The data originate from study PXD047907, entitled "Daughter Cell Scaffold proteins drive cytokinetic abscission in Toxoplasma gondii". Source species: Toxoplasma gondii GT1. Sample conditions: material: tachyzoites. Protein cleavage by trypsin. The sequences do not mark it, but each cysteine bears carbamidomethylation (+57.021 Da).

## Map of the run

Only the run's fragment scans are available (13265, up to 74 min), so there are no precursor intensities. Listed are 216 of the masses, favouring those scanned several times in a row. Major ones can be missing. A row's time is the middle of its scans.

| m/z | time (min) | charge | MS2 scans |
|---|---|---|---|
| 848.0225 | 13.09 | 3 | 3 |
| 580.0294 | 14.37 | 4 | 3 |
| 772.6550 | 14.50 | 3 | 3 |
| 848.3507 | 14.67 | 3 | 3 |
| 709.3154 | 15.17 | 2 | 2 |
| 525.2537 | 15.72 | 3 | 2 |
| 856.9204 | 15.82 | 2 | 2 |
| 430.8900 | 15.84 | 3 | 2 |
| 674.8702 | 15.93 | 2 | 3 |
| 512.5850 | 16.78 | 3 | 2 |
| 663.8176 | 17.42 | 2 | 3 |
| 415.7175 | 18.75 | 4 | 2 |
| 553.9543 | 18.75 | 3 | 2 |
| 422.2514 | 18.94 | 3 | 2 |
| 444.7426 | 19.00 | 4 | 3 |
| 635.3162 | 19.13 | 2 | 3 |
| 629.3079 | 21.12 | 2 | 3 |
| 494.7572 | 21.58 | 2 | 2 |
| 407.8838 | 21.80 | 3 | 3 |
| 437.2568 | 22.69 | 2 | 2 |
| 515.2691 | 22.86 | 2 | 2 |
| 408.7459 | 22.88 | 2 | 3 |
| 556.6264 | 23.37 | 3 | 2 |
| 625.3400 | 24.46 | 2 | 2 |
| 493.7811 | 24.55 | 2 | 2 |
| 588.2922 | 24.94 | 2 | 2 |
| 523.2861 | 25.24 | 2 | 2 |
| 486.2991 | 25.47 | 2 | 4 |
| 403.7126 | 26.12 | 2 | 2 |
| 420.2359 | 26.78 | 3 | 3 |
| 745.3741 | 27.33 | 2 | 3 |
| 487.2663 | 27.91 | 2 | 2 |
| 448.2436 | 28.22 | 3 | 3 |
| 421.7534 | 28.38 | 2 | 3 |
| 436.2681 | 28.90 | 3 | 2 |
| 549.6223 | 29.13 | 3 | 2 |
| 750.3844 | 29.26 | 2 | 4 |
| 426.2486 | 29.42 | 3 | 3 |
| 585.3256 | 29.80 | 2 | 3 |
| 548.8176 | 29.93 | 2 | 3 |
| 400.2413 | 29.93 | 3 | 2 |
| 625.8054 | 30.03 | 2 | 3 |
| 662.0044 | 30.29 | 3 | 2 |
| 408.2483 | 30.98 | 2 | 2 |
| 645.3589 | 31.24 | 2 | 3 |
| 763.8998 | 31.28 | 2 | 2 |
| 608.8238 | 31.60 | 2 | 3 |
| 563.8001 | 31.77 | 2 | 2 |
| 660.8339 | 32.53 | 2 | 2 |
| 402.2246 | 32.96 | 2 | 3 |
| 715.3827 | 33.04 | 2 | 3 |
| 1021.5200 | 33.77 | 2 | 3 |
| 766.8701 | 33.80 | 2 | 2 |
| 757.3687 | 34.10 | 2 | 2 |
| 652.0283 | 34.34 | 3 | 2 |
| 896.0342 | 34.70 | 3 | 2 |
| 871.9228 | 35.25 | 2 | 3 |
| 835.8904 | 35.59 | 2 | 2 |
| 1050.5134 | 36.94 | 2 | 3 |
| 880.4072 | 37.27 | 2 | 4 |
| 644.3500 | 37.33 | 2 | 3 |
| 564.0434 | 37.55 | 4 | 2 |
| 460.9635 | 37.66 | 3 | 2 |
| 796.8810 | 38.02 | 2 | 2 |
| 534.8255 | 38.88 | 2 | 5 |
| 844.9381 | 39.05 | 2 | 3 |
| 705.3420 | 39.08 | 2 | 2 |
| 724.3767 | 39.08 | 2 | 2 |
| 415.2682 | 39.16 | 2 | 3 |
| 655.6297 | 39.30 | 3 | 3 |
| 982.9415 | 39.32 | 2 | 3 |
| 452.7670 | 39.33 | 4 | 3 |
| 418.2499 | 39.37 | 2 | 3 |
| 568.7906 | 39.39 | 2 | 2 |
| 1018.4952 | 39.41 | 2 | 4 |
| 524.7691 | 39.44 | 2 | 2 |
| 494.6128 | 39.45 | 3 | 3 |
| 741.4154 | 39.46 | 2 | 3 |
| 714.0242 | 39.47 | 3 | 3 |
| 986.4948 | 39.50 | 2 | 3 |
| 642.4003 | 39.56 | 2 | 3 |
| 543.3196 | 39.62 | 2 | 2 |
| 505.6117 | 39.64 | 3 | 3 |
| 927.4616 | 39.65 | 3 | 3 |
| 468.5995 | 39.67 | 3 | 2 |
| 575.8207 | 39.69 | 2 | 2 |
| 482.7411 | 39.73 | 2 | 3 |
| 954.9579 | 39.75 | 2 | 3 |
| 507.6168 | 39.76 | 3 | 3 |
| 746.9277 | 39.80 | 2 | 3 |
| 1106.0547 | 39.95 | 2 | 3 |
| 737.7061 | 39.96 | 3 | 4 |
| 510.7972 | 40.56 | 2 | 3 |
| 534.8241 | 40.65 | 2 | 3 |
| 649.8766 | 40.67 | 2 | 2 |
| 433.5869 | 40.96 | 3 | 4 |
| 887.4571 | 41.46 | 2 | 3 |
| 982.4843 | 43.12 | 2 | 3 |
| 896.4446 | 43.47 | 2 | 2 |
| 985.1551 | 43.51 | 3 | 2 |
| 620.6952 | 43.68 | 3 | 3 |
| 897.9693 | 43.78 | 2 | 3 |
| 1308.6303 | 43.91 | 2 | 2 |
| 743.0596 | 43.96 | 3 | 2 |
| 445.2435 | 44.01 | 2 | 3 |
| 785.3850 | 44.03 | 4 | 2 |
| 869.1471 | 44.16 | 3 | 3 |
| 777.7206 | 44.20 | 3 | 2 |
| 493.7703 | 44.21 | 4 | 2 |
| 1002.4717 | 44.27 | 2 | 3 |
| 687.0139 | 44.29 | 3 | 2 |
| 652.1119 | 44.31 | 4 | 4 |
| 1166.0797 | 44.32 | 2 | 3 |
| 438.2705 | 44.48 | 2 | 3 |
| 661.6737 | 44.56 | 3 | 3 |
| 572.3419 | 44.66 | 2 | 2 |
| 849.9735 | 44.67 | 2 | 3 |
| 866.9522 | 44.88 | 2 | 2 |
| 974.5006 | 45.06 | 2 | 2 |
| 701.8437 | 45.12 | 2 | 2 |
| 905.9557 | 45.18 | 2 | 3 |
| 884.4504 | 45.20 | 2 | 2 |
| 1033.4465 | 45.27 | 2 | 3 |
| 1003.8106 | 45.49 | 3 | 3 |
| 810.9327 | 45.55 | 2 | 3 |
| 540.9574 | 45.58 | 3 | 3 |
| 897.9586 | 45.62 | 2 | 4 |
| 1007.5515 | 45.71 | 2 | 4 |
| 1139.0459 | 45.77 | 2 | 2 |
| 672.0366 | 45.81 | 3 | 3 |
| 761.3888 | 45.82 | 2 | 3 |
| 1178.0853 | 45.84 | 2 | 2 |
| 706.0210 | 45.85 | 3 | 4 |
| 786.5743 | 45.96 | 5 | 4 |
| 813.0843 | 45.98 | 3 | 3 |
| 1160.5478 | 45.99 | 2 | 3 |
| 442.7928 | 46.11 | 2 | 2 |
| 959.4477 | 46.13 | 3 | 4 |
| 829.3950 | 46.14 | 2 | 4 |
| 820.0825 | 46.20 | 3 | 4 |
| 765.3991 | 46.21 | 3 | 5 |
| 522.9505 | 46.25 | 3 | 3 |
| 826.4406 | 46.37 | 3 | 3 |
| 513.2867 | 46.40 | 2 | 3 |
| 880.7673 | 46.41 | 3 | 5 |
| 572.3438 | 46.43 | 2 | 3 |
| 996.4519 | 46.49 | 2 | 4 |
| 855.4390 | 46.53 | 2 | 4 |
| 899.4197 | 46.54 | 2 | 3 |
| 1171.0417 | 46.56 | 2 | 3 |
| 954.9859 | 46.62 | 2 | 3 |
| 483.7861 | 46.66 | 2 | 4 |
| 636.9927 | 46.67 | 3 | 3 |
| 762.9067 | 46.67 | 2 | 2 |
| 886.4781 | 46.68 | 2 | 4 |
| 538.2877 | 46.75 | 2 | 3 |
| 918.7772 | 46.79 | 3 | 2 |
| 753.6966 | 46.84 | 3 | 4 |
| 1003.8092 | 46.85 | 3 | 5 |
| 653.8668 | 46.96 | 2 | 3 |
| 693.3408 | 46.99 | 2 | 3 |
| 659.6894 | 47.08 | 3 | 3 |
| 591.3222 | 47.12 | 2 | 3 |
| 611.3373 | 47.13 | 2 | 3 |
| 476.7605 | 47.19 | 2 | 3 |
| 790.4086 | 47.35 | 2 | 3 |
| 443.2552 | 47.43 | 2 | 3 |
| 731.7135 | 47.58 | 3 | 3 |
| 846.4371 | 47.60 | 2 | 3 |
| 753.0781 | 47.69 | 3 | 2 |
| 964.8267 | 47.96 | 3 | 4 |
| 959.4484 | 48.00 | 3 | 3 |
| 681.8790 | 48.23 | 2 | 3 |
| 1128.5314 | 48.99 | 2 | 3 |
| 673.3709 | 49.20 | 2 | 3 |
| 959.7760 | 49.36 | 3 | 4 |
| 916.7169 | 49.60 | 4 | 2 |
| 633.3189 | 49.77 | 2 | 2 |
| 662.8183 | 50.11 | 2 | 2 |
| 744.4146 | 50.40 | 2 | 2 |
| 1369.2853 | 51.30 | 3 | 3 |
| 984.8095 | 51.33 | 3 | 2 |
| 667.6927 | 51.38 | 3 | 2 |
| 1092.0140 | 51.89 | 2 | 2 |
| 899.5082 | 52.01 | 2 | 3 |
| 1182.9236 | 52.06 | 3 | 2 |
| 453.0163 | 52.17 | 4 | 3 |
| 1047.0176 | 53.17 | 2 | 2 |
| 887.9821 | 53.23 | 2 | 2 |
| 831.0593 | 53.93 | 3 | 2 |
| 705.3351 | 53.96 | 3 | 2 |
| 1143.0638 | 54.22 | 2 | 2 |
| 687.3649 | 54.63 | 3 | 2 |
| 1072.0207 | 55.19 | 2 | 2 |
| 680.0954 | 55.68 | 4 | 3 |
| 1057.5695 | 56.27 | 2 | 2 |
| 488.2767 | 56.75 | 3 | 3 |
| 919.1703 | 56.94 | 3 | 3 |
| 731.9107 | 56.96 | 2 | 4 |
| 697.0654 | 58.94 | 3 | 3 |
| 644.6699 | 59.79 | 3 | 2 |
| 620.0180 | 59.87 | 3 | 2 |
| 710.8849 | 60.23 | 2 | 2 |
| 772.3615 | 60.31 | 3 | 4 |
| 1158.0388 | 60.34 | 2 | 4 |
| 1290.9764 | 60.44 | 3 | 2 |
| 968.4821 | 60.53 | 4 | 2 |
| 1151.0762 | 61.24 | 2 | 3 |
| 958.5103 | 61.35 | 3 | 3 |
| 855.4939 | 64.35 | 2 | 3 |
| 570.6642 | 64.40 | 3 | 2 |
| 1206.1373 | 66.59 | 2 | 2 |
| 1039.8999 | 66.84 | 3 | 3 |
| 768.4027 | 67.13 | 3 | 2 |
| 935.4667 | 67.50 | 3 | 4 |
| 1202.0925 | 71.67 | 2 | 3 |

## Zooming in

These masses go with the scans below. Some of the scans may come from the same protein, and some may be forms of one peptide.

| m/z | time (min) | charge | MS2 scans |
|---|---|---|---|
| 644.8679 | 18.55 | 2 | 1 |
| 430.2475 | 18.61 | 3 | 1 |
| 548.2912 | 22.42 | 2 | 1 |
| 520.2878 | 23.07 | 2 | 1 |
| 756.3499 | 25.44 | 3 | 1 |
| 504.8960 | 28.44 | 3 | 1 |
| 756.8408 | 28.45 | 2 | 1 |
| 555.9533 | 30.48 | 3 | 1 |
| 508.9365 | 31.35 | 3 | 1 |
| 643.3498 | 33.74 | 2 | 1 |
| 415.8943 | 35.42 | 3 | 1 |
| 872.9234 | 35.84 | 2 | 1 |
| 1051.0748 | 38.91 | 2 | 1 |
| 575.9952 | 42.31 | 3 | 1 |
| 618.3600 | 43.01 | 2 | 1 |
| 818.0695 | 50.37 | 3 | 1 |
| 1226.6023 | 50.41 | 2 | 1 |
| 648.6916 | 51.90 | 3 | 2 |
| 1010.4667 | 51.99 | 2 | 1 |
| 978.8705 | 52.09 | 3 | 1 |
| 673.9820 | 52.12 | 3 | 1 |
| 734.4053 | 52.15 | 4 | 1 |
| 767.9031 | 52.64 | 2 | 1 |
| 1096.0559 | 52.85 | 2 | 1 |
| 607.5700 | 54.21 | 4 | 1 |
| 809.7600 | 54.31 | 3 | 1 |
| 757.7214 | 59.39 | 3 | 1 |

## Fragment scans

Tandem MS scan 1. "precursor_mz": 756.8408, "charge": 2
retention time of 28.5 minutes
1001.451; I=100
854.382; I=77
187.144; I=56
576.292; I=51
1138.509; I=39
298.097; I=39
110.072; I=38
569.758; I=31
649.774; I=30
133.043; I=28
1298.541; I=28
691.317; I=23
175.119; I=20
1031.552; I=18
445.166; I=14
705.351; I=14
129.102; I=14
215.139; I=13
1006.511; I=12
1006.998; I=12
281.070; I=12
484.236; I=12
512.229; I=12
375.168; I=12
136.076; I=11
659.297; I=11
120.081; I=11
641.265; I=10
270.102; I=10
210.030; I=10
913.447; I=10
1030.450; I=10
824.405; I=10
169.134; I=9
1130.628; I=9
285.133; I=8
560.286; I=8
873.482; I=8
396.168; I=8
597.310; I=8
Match: TICHFYDQCLR 99%
Explained peaks:
175.12: y1
576.29: y4
691.32: y5
854.38: y6
1001.45: y7
1138.51: y8
569.76: y8^2
1298.54: y9
649.77: y9^2
215.14: b2
375.17: b3
512.23: b4
659.30: b5
641.27: y9-NH3^2
187.14: a2
484.24: a4
270.10: CH-CO internal
285.13: HF internal
298.10: CH internal
445.17: CHF internal
110.07: H immonium
120.08: F immonium
133.04: C(cam) immonium
136.08: Y immonium

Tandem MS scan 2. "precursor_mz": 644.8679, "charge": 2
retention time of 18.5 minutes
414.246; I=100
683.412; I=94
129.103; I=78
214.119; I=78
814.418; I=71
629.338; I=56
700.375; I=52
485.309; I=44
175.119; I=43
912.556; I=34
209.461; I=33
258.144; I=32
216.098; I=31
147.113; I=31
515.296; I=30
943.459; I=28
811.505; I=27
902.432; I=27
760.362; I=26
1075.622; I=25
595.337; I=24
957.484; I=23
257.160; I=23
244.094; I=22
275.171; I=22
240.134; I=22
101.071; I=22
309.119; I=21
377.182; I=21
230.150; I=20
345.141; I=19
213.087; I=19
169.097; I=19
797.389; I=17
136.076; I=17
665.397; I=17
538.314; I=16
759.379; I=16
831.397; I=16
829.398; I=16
Match: VNYTKPTPIQK 99%
Explained peaks:
147.11: y1
275.17: y2
485.31: y4
683.41: y6
811.51: y7
912.56: y8
1075.62: y9
538.31: y9^2
595.34: y10^2
214.12: b2
377.18: b3
129.10: y1-H2O
257.16: y2-H2O
258.14: y2-NH3
665.40: y6-H2O
101.07: Q immonium
136.08: Y immonium

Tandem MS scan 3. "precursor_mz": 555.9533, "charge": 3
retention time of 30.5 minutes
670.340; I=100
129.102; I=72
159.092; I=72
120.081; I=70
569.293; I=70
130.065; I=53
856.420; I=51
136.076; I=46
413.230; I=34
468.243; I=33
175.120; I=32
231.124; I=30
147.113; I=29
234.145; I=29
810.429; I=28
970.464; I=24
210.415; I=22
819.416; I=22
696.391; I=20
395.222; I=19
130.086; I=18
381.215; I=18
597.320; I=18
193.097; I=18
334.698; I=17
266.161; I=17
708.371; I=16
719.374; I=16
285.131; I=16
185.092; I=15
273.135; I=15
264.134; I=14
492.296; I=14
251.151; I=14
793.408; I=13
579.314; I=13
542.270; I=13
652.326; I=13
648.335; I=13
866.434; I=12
Match: KHFPSVNWTTSFSK 99%
Explained peaks:
147.11: y1
234.15: y2
381.22: y3
468.24: y4
569.29: y5
670.34: y6
856.42: y7
970.46: y8
266.16: b2
413.23: b3
597.32: b5
810.43: b7
129.10: y1-H2O
130.09: y1-NH3
652.33: y6-H2O
395.22: b3-H2O
185.09: PS internal
120.08: F immonium
159.09: W immonium

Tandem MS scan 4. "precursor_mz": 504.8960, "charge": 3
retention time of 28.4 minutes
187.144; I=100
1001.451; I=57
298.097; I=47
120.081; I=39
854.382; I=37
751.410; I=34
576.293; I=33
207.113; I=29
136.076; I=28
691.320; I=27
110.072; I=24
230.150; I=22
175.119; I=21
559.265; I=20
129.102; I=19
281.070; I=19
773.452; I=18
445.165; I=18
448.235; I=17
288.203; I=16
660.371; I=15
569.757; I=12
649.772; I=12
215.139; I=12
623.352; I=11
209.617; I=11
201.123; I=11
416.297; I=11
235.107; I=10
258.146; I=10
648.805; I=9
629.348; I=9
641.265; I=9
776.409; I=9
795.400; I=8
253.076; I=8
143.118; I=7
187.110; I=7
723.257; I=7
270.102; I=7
Same neutral mass as scan 1, at another charge and at about the same time. Recurring here: scan 1's b2, y1, y4, y5, y6, y7, y8^2 and y9^2.
Match: TICHFYDQCLR 99%
Explained peaks:
175.12: y1
288.20: y2
448.24: y3
576.29: y4
691.32: y5
854.38: y6
1001.45: y7
569.76: y8^2
649.77: y9^2
215.14: b2
559.27: y4-NH3
641.27: y9-NH3^2
187.14: a2
270.10: CH-CO internal
298.10: CH internal
445.17: CHF internal
110.07: H immonium
120.08: F immonium
136.08: Y immonium

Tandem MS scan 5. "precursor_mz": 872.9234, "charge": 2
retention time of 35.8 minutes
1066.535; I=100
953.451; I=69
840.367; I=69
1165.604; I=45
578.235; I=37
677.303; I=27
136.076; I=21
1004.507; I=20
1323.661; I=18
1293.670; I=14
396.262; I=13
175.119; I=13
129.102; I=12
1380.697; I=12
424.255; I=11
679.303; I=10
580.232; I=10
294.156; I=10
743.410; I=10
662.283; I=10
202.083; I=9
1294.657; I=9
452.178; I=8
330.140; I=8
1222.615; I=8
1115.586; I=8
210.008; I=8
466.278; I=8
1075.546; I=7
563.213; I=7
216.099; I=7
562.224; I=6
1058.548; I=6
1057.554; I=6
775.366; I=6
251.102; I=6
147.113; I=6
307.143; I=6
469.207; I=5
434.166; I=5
Match: YSNSQVIIYVGCGER 99%
Explained peaks:
175.12: y1
578.24: y5
677.30: y6
840.37: y7
953.45: y8
1066.54: y9
1165.60: y10
1293.67: y11
1380.70: y12
251.10: b2
452.18: b4
580.23: b5
679.30: b6
434.17: b4-H2O
562.22: b5-H2O
563.21: b5-NH3
662.28: b6-NH3
775.37: b7-NH3
202.08: SN internal
216.10: SQ internal
330.14: NSQ internal
136.08: Y immonium

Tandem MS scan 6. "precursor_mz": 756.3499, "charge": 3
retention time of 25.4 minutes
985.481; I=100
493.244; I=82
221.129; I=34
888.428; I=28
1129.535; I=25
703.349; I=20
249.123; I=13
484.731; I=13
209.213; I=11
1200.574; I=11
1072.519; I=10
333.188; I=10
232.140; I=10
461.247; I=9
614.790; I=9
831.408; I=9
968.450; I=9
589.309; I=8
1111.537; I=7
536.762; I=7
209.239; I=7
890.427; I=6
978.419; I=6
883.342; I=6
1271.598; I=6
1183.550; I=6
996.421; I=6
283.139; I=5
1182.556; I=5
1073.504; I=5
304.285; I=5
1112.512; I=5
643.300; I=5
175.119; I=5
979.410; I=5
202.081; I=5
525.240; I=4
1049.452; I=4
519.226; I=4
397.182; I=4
Match: TFNSSSSN[Deamidated]GLAAGSPGQNQQTGR 85%; or TFN[Deamidated]SSSSNGLAAGSPGQNQQTGR 10%
Explained peaks for the first candidate:
175.12: y1
232.14: y2
333.19: y3
461.25: y4
589.31: y5
703.35: y6
831.41: y7
888.43: y8
985.48: y9
493.24: y9^2
1072.52: y10
536.76: y10^2
1129.54: y11
1200.57: y12
1271.60: y13
249.12: b2
883.34: b9
996.42: b10
968.45: y9-NH3
484.73: y9-NH3^2
1112.51: y11-NH3
1182.56: y12-H2O
1183.55: y12-NH3
978.42: b10-H2O
979.41: b10-NH3
1049.45: b11-H2O
221.13: a2
202.08: NS internal
283.14: PGQ internal
397.18: PGQN internal
525.24: PGQNQ internal

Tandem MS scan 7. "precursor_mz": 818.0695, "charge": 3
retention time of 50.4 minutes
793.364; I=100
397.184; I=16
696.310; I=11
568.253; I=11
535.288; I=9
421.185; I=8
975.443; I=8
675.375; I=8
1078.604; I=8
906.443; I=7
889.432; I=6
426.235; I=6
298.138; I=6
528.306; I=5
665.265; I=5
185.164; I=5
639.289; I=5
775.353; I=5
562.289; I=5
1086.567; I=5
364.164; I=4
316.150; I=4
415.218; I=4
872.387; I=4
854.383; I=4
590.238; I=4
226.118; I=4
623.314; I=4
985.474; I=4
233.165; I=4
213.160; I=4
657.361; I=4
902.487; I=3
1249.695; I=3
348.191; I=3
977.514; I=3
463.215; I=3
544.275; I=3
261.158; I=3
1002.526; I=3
Match: VLDSLFPTVQGGTCAIPGAFGCGK 90%
Explained peaks:
364.16: y3
421.19: y4
568.25: y5
639.29: y6
696.31: y7
793.36: y8
397.18: y8^2
906.44: y9
213.16: b2
415.22: b4
528.31: b5
675.38: b6
657.36: b6-H2O
185.16: a2
226.12: PGA internal
233.17: LF-CO internal
261.16: LF internal
298.14: LDS-H2O internal
316.15: LDS internal
348.19: SLF internal
426.24: PTVQ internal
463.22: DSLF internal
590.24: PGAFGC internal

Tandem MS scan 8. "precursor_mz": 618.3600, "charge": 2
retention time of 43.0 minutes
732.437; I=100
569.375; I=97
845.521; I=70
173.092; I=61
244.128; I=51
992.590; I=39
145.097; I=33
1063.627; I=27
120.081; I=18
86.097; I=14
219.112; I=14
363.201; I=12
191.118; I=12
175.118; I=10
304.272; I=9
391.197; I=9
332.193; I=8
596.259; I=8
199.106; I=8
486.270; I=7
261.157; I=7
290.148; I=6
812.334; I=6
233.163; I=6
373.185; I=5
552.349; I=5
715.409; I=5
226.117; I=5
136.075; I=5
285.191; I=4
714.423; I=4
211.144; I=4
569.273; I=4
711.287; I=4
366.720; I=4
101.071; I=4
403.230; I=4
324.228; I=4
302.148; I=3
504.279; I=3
Match: TAAFLYPIIAR 99%
Explained peaks:
175.12: y1
569.38: y5
285.19: y5^2
732.44: y6
366.72: y6^2
845.52: y7
992.59: y8
1063.63: y9
173.09: b2
244.13: b3
391.20: b4
504.28: b5
552.35: y5-NH3
715.41: y6-NH3
226.12: b3-H2O
373.19: b4-H2O
486.27: b5-H2O
145.10: a2
363.20: a4
191.12: AF-CO internal
211.14: PI internal
219.11: AF internal
233.16: FL-CO internal
261.16: FL internal
290.15: AAF internal
324.23: PII internal
332.19: AFL internal
403.23: AAFL internal
86.10: L/I immonium
120.08: F immonium
136.08: Y immonium

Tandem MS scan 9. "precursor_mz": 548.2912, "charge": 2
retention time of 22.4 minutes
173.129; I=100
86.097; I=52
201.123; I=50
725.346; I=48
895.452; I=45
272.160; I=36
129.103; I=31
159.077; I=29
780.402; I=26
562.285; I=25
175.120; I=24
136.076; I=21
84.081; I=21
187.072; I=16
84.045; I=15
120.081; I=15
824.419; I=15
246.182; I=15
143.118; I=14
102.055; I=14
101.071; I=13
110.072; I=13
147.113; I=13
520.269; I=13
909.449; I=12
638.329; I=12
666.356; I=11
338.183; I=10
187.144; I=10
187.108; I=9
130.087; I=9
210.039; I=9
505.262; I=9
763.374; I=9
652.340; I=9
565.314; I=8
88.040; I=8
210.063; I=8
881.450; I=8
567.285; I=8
Match: TVAVYGGSDVK 99%
Explained peaks:
147.11: y1
246.18: y2
505.26: y5
562.29: y6
725.35: y7
824.42: y8
895.45: y9
201.12: b2
272.16: b3
129.10: y1-H2O
130.09: y1-NH3
173.13: a2
84.08: K-NH3 immonium
88.04: D immonium
136.08: Y immonium

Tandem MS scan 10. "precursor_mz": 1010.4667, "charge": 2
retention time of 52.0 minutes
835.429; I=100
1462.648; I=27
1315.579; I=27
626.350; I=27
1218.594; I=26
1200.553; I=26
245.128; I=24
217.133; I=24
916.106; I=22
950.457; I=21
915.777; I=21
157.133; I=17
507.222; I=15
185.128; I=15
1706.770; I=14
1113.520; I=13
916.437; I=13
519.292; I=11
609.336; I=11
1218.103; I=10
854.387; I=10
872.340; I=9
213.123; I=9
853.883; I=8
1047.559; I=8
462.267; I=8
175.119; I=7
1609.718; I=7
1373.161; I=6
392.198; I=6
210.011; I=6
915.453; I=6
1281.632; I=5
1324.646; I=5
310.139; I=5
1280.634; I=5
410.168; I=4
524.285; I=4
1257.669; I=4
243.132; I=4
Match: ALEPFFDSYDPEFSSLR 99%
Explained peaks:
175.12: y1
462.27: y4
609.34: y5
835.43: y7
950.46: y8
1113.52: y9
1200.55: y10
1315.58: y11
1462.65: y12
1609.72: y13
1706.77: y14
853.88: y14^2
185.13: b2
157.13: a2
217.13: PF-CO internal
243.13: LE internal
245.13: PF internal
392.20: PFF internal
410.17: FFD internal
507.22: PFFD internal
854.39: y14^2 iso1

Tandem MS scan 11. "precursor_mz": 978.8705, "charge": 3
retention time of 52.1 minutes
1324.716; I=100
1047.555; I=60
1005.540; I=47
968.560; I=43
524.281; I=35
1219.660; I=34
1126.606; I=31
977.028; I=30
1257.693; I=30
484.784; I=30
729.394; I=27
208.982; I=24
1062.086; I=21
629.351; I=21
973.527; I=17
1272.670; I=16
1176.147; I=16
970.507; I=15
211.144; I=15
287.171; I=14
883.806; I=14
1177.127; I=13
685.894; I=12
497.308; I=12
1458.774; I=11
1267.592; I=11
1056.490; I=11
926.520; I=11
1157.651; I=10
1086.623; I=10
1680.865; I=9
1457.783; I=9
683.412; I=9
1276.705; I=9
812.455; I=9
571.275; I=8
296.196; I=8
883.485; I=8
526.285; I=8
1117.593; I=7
Match: TGKPLSVELGPGLLDNIFDGIQRPLER 90%
Explained peaks:
968.56: y8
484.78: y8^2
1457.78: y12
729.39: y12^2
977.03: y17^2
1005.54: y18^2
1062.09: y19^2
1126.61: y20^2
1176.15: y21^2
1219.66: y22^2
1324.72: y24^2
883.49: y24^3
287.17: b3
497.31: b5
683.41: b7
812.46: b8
926.52: b18^2
1117.59: y20-H2O^2
211.14: PL internal
526.29: PLSVE internal
1458.77: y12 iso1

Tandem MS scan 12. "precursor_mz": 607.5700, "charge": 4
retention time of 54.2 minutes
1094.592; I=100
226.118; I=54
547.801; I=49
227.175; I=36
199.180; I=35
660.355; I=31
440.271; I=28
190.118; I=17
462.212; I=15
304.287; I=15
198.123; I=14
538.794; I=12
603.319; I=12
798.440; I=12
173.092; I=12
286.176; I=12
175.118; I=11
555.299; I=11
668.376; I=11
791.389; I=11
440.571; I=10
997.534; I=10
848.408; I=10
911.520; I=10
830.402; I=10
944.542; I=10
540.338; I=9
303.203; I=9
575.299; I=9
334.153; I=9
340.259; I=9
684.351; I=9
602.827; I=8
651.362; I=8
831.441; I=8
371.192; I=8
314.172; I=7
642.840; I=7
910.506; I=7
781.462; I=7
Match: FWQLWSFIPQPSELLDHKR 99%
Explained peaks:
175.12: y1
440.27: y3
555.30: y4
668.38: y5
781.46: y6
910.51: y7
997.53: y8
1094.59: y9
547.80: y9^2
660.36: y11^2
440.57: y11^3
334.15: b2
462.21: b3
575.30: b4
848.41: b6
651.36: y5-NH3
538.79: y9-H2O^2
602.83: y10-H2O^2
830.40: b6-H2O
603.32: prec-NH3^4
198.12: PQ-CO internal
199.18: LL-CO internal
226.12: PQ internal
227.18: LL internal

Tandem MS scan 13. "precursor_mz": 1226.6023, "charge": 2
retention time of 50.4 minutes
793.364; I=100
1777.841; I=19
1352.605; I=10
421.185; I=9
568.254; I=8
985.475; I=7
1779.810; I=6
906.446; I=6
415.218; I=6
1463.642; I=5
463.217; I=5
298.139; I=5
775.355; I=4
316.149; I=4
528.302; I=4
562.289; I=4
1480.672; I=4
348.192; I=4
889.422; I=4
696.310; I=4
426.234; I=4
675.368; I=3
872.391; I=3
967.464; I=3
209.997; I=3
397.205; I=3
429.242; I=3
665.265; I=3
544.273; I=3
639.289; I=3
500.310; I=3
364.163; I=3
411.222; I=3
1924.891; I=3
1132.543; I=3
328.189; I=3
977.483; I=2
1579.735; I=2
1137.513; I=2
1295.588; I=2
The same neutral mass as scan 7, in a different charge state and at about the same time. Recurring here: that scan's b6, y3, y4, y5, y6, y7, y8 and y9.
Match: VLDSLFPTVQGGTCAIPGAFGCGK 99%
Explained peaks:
364.16: y3
421.19: y4
568.25: y5
639.29: y6
696.31: y7
793.36: y8
906.45: y9
977.48: y10
1137.51: y11
1295.59: y13
1352.61: y14
1480.67: y15
1579.74: y16
1777.84: y18
889.42: y18^2
1924.89: y19
328.19: b3
415.22: b4
528.30: b5
675.37: b6
1463.64: y15-NH3
397.21: b4-H2O
500.31: a5
298.14: LDS-H2O internal
316.15: LDS internal
348.19: SLF internal
426.23: PTVQ internal
463.22: DSLF internal

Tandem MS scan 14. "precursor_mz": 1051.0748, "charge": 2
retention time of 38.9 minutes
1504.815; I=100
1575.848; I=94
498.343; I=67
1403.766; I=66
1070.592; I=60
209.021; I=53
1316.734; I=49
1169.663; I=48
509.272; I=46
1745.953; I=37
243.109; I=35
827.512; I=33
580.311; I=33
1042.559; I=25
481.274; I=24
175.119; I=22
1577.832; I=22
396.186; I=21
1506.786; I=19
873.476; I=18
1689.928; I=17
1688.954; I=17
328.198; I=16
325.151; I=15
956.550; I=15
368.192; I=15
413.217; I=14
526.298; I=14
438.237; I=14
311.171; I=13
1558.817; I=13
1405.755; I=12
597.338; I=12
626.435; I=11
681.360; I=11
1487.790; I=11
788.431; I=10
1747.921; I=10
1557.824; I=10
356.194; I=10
Match: AGNLGLATSFVNESNKPILR 99%
Explained peaks:
175.12: y1
498.34: y4
626.44: y5
827.51: y7
956.55: y8
1070.59: y9
1169.66: y10
1316.73: y11
1403.77: y12
1504.82: y13
1575.85: y14
788.43: y14^2
1688.95: y15
1745.95: y16
873.48: y16^2
243.11: b3
356.19: b4
413.22: b5
526.30: b6
597.34: b7
1487.79: y13-NH3
1557.82: y14-H2O
1558.82: y14-NH3
396.19: b5-NH3
509.27: b6-NH3
580.31: b7-NH3
681.36: b8-NH3
328.20: a4
1042.56: prec-NH3^2

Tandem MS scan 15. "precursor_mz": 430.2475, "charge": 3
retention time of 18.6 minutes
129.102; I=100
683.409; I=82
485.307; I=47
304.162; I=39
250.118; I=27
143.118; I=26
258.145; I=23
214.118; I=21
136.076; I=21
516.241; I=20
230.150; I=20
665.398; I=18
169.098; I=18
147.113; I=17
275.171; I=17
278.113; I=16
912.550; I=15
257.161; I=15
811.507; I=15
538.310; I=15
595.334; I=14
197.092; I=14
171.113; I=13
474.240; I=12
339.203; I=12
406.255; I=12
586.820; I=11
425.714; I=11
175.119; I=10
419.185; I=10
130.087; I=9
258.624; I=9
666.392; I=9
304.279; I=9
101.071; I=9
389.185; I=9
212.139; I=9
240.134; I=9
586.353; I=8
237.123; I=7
Same neutral mass as scan 2, at another charge and at about the same time. The peaks in common include that scan's y1, y2, y4, y6, y7, y8, y9^2 and y10^2.
Match: VNYTKPTPIQK 99%
Explained peaks:
147.11: y1
275.17: y2
485.31: y4
586.35: y5
683.41: y6
811.51: y7
406.26: y7^2
912.55: y8
538.31: y9^2
595.33: y10^2
214.12: b2
129.10: y1-H2O
130.09: y1-NH3
257.16: y2-H2O
258.15: y2-NH3
665.40: y6-H2O
586.82: y10-NH3^2
197.09: b2-NH3
212.14: TK-H2O internal
230.15: TK internal
250.12: NY-CO internal
278.11: NY internal
339.20: PIQ internal
101.07: Q immonium
136.08: Y immonium

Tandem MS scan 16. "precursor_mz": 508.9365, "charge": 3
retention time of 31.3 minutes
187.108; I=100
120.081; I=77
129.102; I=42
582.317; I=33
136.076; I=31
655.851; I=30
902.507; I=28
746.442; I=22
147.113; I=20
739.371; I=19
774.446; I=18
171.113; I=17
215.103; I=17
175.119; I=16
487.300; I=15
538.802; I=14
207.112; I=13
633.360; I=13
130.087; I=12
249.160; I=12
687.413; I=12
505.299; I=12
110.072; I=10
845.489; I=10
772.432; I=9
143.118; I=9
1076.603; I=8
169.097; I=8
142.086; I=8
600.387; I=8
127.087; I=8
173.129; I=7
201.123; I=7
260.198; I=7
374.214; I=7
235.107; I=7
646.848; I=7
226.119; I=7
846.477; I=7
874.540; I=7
Match: DVFSSDKLQSTGIK 99%
Explained peaks:
147.11: y1
260.20: y2
505.30: y5
633.36: y6
746.44: y7
874.54: y8
1076.60: y10
538.80: y10^2
582.32: y11^2
655.85: y12^2
215.10: b2
129.10: y1-H2O
130.09: y1-NH3
201.12: y4-NH3^2
646.85: y12-H2O^2
187.11: a2
143.12: GI-CO internal
171.11: GI internal
207.11: FS-CO internal
235.11: FS internal
120.08: F immonium

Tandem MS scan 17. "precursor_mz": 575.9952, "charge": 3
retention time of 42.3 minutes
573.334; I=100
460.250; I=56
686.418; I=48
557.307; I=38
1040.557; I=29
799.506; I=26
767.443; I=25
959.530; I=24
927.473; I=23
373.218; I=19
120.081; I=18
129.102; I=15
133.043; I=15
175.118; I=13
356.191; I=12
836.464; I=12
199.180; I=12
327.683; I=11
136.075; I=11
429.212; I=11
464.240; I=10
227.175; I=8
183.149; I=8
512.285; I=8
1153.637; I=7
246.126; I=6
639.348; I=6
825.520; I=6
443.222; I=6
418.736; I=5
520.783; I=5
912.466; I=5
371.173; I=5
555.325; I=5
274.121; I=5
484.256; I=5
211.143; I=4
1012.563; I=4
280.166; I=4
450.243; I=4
Match: KPPAYPICLILSPTR 99%
Explained peaks:
175.12: y1
373.22: y3
460.25: y4
573.33: y5
686.42: y6
799.51: y7
959.53: y8
557.31: b5
327.68: b6^2
767.44: b7
927.47: b8
464.24: b8^2
1040.56: b9
520.78: b9^2
1153.64: b10
356.19: y3-NH3
443.22: y4-NH3
555.33: y5-H2O
1012.56: a9
183.15: PI-CO internal
199.18: LI-CO internal
211.14: PI internal
227.18: LI internal
246.13: IC-CO internal
274.12: IC internal
371.17: PIC internal
429.21: PPAY internal
484.26: PICL internal
639.35: PPAYPI internal
133.04: C(cam) immonium
136.08: Y immonium

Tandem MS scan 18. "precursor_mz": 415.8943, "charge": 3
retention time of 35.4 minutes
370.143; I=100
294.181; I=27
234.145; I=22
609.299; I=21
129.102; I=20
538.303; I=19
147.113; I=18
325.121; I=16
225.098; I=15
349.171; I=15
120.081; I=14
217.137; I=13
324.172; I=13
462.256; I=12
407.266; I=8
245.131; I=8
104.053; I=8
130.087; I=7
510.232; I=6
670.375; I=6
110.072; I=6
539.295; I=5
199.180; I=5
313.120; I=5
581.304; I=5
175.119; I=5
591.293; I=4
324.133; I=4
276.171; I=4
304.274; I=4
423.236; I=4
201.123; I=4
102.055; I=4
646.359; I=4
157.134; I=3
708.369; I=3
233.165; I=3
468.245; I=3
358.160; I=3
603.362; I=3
Match: SHVVDAVMIFK 99%
Explained peaks:
147.11: y1
294.18: y2
407.27: y3
538.30: y4
225.10: b2
423.24: b4
609.30: b6
708.37: b7
129.10: y1-H2O
130.09: y1-NH3
276.17: y2-H2O
591.29: b6-H2O
581.30: a6
104.05: M immonium
110.07: H immonium
120.08: F immonium

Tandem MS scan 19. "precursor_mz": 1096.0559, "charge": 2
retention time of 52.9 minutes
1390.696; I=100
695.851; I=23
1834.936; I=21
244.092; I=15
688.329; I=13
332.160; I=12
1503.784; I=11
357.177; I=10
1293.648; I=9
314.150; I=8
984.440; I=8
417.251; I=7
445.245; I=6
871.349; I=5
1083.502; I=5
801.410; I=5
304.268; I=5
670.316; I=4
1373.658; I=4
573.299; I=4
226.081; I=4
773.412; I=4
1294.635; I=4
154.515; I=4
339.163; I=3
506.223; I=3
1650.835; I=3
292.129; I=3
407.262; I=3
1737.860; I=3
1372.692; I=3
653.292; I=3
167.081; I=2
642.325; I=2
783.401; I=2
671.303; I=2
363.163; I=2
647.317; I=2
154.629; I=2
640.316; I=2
Match: QDIPSFLPPLVLSCTSSSSR 99%
Explained peaks:
871.35: y8
984.44: y9
1083.50: y10
1293.65: y12
647.32: y12^2
1390.70: y13
695.85: y13^2
1503.78: y14
1650.84: y15
1737.86: y16
1834.94: y17
244.09: b2
357.18: b3
688.33: b6
801.41: b7
332.16: y3-NH3
506.22: y5-NH3
1372.69: y13-H2O
1373.66: y13-NH3
226.08: b2-H2O
339.16: b3-H2O
670.32: b6-H2O
671.30: b6-NH3
783.40: b7-H2O
773.41: a7
407.26: PPLV internal
445.25: IPSF internal

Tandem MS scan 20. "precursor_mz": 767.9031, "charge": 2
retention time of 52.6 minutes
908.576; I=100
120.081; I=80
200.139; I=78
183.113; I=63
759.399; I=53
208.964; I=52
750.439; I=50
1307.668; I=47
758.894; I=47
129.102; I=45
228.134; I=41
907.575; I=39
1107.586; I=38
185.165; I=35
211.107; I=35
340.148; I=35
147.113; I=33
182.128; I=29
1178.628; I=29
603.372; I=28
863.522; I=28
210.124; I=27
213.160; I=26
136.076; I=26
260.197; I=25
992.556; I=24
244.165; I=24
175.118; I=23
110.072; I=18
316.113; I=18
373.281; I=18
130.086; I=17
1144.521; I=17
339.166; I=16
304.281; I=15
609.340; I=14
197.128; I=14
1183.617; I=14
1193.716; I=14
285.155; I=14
Match: QVEADELFTELLK 99%
Explained peaks:
147.11: y1
260.20: y2
373.28: y3
603.37: y5
750.44: y6
863.52: y7
992.56: y8
1107.59: y9
1178.63: y10
1307.67: y11
228.13: b2
129.10: y1-H2O
130.09: y1-NH3
210.12: b2-H2O
211.11: b2-NH3
339.17: b3-H2O
340.15: b3-NH3
1144.52: b10-H2O
200.14: a2
758.89: prec-H2O^2
316.11: EAD internal
120.08: F immonium
759.40: prec-H2O^2 iso1

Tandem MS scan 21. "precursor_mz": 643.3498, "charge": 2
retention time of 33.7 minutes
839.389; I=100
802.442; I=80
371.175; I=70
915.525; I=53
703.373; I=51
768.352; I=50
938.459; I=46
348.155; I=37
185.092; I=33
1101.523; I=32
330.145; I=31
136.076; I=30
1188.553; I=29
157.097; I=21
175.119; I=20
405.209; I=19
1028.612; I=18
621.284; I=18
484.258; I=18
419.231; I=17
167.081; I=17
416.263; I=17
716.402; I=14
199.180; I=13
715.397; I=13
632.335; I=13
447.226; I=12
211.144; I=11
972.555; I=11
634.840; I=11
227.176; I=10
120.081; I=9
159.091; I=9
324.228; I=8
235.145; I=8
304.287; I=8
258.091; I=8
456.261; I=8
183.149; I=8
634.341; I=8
Match: CPILVATDVAAR 99%
Explained peaks:
175.12: y1
416.26: y4
632.34: y6
703.37: y7
802.44: y8
915.53: y9
1028.61: y10
258.09: b2
371.18: b3
484.26: b4
456.26: a4
634.34: prec-H2O^2
634.84: prec-NH3^2
324.23: PIL internal

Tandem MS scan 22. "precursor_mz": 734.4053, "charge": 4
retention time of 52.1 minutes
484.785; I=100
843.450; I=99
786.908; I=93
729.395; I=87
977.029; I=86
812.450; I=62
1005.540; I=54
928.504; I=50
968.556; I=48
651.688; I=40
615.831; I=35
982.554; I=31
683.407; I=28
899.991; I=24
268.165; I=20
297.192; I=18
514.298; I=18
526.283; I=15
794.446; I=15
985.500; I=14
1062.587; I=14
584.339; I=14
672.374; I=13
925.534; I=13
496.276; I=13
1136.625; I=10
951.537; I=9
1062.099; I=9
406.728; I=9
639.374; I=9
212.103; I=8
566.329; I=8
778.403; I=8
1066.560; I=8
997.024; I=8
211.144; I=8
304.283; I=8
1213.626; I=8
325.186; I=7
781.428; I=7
The same neutral mass as scan 11, in a different charge state and at about the same time. The peaks in common include scan 11's b7, b8, y8, y8^2, y12^2, y17^2 and y18^2.
Match: TGKPLSVELGPGLLDNIFDGIQRPLER 99%
Explained peaks:
514.30: y4
968.56: y8
484.79: y8^2
615.83: y10^2
672.37: y11^2
729.40: y12^2
786.91: y13^2
843.45: y14^2
899.99: y15^2
928.50: y16^2
977.03: y17^2
651.69: y17^3
1005.54: y18^2
584.34: b6
683.41: b7
812.45: b8
406.73: b8^2
925.53: b9
982.55: b10
1136.63: b12
781.43: y6-NH3
951.54: y8-NH3
1066.56: y9-NH3
1213.63: y10-NH3
997.02: y18-NH3^2
566.33: b6-H2O
794.45: b8-H2O
1062.59: b11-NH3
211.14: PL internal
212.10: GPG internal
268.17: LGP internal
325.19: LGPG internal
496.28: PGLLD internal
526.28: PLSVE internal
639.37: PLSVEL internal

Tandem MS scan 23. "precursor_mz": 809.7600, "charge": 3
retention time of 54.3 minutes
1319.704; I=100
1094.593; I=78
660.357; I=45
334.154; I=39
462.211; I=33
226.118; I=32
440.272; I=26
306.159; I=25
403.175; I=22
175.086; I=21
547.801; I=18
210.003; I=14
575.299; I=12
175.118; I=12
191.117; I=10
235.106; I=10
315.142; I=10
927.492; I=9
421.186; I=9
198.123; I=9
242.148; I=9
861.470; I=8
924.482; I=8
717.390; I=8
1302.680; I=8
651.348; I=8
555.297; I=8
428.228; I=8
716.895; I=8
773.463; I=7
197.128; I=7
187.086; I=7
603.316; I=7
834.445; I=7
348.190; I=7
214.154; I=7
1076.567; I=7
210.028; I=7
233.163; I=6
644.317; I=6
Same neutral mass as scan 12, at another charge and at about the same time. Shared peaks include that scan's b3, b4, y1, y3, y4, y9, y9^2 and y11^2.
Match: FWQLWSFIPQPSELLDHKR 99%
Explained peaks:
175.12: y1
440.27: y3
555.30: y4
1094.59: y9
547.80: y9^2
1319.70: y11
660.36: y11^2
716.90: y12^2
334.15: b2
462.21: b3
575.30: b4
651.35: y5-NH3
1076.57: y9-H2O
603.32: y10-NH3^2
1302.68: y11-NH3
306.16: a2
198.12: PQ-CO internal
214.15: QL-CO internal
226.12: PQ internal
235.11: SF internal
242.15: QL internal
315.14: WQ internal
348.19: SFI internal
403.18: WSF-H2O internal
421.19: WSF internal
428.23: WQL internal
717.39: y12^2 iso1

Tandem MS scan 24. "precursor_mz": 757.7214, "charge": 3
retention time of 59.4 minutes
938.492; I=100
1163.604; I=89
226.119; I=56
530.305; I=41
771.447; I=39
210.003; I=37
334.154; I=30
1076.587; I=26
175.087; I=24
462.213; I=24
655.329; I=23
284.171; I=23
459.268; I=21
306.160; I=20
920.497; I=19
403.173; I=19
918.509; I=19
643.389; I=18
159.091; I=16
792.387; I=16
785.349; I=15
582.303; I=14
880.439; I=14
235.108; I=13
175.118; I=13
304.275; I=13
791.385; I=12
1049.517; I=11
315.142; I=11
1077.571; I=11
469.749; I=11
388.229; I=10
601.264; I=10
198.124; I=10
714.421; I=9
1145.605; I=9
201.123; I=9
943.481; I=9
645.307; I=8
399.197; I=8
Relative to scan 12, this peptide measures about 156.11 Da lighter. The peaks in common include that scan's b2 and b3. Moved by the same mass, divided by the ion's charge: scan 12's y4 to 399.20 (y3 here), y9 to 938.49 (y8 here), y9^2 to 469.75 (y8^2 here), y11^2 to 582.30 (y10^2 here).
Match: FWQLWSFIPQPSELLDHK 90%
Explained peaks:
284.17: y2
399.20: y3
938.49: y8
469.75: y8^2
1163.60: y10
582.30: y10^2
334.15: b2
462.21: b3
1049.52: y9-NH3
306.16: a2
198.12: PQ-CO internal
226.12: PQ internal
235.11: SF internal
315.14: WQ internal
655.33: PSELLD internal
159.09: W immonium

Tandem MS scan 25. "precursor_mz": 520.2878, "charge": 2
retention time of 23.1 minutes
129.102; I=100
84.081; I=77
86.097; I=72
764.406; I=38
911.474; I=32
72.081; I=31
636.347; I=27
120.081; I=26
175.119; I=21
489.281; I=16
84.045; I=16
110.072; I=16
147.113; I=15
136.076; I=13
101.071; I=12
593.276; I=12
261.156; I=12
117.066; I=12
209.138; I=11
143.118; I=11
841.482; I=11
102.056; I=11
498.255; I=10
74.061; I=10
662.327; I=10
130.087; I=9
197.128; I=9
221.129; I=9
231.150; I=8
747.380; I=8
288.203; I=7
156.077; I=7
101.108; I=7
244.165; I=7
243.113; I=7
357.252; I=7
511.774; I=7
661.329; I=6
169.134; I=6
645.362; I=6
Match: KFQFGTGVR 99%
Explained peaks:
175.12: y1
489.28: y5
636.35: y6
764.41: y7
911.47: y8
747.38: y7-NH3
101.11: a1
511.77: prec-NH3^2
72.08: V immonium
74.06: T immonium
84.05: Q-NH3 immonium
84.08: K-NH3 immonium
101.07: Q immonium
120.08: F immonium

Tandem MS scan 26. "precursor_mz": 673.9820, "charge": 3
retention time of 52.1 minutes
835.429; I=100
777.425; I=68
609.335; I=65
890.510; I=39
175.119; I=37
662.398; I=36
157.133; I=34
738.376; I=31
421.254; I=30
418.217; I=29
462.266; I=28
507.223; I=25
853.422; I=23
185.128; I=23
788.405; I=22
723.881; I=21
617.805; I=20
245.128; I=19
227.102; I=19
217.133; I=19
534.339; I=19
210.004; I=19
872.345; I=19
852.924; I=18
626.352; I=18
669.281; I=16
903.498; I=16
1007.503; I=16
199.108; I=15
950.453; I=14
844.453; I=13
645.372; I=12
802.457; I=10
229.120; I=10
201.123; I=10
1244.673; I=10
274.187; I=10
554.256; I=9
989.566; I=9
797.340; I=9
The same neutral mass as scan 10, in a different charge state and at about the same time. The peaks in common include that scan's b2, y1, y4, y5, y7 and y8.
Match: ALEPFFDSYDPEFSSLR 90%
Explained peaks:
175.12: y1
462.27: y4
609.34: y5
738.38: y6
835.43: y7
418.22: y7^2
950.45: y8
185.13: b2
157.13: a2
507.22: PFFD internal

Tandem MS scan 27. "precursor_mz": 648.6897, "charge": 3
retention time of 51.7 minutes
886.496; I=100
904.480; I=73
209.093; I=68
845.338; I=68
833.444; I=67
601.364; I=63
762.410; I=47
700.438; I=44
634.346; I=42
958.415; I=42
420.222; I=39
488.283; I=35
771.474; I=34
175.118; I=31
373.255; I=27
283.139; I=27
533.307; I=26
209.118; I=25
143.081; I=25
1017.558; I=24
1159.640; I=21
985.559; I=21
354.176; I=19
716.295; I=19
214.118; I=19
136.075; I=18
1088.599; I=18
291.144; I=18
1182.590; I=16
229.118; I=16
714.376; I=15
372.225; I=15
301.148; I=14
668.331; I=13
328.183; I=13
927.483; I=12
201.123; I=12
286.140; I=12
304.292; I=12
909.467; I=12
Match: AAASAAATAVAALAAQTLSASR 99%
Explained peaks:
175.12: y1
420.22: y4
533.31: y5
634.35: y6
762.41: y7
833.44: y8
904.48: y9
1017.56: y10
1088.60: y11
1159.64: y12
143.08: b2
214.12: b3
301.15: b4
927.48: b12
283.14: b4-H2O
354.18: b5-H2O
668.33: b9-H2O
909.47: b12-H2O
201.12: LS internal

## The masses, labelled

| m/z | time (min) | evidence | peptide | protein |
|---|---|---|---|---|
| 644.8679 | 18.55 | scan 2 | VNYTKPTPIQK | RNA helicase (A0A7J6K0M8) |
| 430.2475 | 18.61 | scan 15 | VNYTKPTPIQK | RNA helicase (A0A7J6K0M8) |
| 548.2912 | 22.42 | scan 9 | TVAVYGGSDVK | RNA helicase (A0A7J6K0M8) |
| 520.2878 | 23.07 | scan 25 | KFQFGTGVR | RNA helicase (A0A7J6K0M8) |
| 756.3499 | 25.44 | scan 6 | TFNSSSSN[Deamidated]GLAAGSPGQNQQTGR (site uncertain) | RNA helicase (A0A7J6K0M8) |
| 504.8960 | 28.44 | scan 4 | TICHFYDQCLR | H(+)-transporting two-sector ATPase (S7WF08) |
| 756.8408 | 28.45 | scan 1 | TICHFYDQCLR | H(+)-transporting two-sector ATPase (S7WF08) |
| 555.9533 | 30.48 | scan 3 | KHFPSVNWTTSFSK | H(+)-transporting two-sector ATPase (S7WF08) |
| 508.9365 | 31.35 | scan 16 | DVFSSDKLQSTGIK | RNA helicase (A0A7J6K0M8) |
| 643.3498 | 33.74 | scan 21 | CPILVATDVAAR | RNA helicase (A0A7J6K0M8) |
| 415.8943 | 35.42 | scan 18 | SHVVDAVMIFK | Putative eukaryotic initiation factor-4E (A0A125YS61) |
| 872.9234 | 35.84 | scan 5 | YSNSQVIIYVGCGER | H(+)-transporting two-sector ATPase (S7WF08) |
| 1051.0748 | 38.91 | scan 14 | AGNLGLATSFVNESNKPILR | RNA helicase (A0A7J6K0M8) |
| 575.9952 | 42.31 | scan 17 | KPPAYPICLILSPTR | RNA helicase (A0A7J6K0M8) |
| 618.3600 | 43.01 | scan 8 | TAAFLYPIIAR | RNA helicase (A0A7J6K0M8) |
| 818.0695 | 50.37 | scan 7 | VLDSLFPTVQGGTCAIPGAFGCGK | H(+)-transporting two-sector ATPase (S7WF08) |
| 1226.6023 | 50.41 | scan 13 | VLDSLFPTVQGGTCAIPGAFGCGK | H(+)-transporting two-sector ATPase (S7WF08) |
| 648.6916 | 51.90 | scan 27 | AAASAAATAVAALAAQTLSASR | RNA helicase (S7ULG8) |
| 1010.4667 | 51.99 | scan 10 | ALEPFFDSYDPEFSSLR | H(+)-transporting two-sector ATPase (S7WF08) |
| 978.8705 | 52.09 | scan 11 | TGKPLSVELGPGLLDNIFDGIQRPLER | H(+)-transporting two-sector ATPase (S7WF08) |
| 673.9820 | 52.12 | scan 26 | ALEPFFDSYDPEFSSLR | H(+)-transporting two-sector ATPase (S7WF08) |
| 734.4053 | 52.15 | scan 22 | TGKPLSVELGPGLLDNIFDGIQRPLER | H(+)-transporting two-sector ATPase (S7WF08) |
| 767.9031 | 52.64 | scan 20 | QVEADELFTELLK | RNA helicase (S7ULG8) |
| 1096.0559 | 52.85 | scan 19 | QDIPSFLPPLVLSCTSSSSR | RNA helicase (A0A7J6K0M8) |
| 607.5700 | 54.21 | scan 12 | FWQLWSFIPQPSELLDHKR | Putative eukaryotic initiation factor-4E (A0A125YS61) |
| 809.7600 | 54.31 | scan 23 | FWQLWSFIPQPSELLDHKR | Putative eukaryotic initiation factor-4E (A0A125YS61) |
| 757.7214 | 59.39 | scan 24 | FWQLWSFIPQPSELLDHK | Putative eukaryotic initiation factor-4E (A0A125YS61) |

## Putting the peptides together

- Scans 1, 3, 4, 5, 7, 10, 11, 13, 22 and 26: 6 peptides of H(+)-transporting two-sector ATPase (TGGT1_256970, S7WF08). These scans cover residues 80-106, 232-255, 265-279, 442-455, 459-475 and 542-552 of its 616 residues.
- Scans 2, 6, 8, 9, 14, 15, 16, 17, 19, 21 and 25: 10 peptides of RNA helicase (TGRH88_045830, A0A7J6K0M8). These scans cover residues 77-99, 192-205, 248-258, 281-291, 313-327, 339-358, 562-573, 605-624 and 635-654 of its 734 residues.
- Scans 12, 18, 23 and 24: 3 peptides of Putative eukaryotic initiation factor-4E (TGGT1_223410, A0A125YS61). These scans cover residues 69-87 and 97-107 of its 225 residues.
- Scans 20 and 27: 2 peptides of RNA helicase (TGGT1_221660, S7ULG8). These scans cover residues 412-433 and 1272-1284 of its 1850 residues.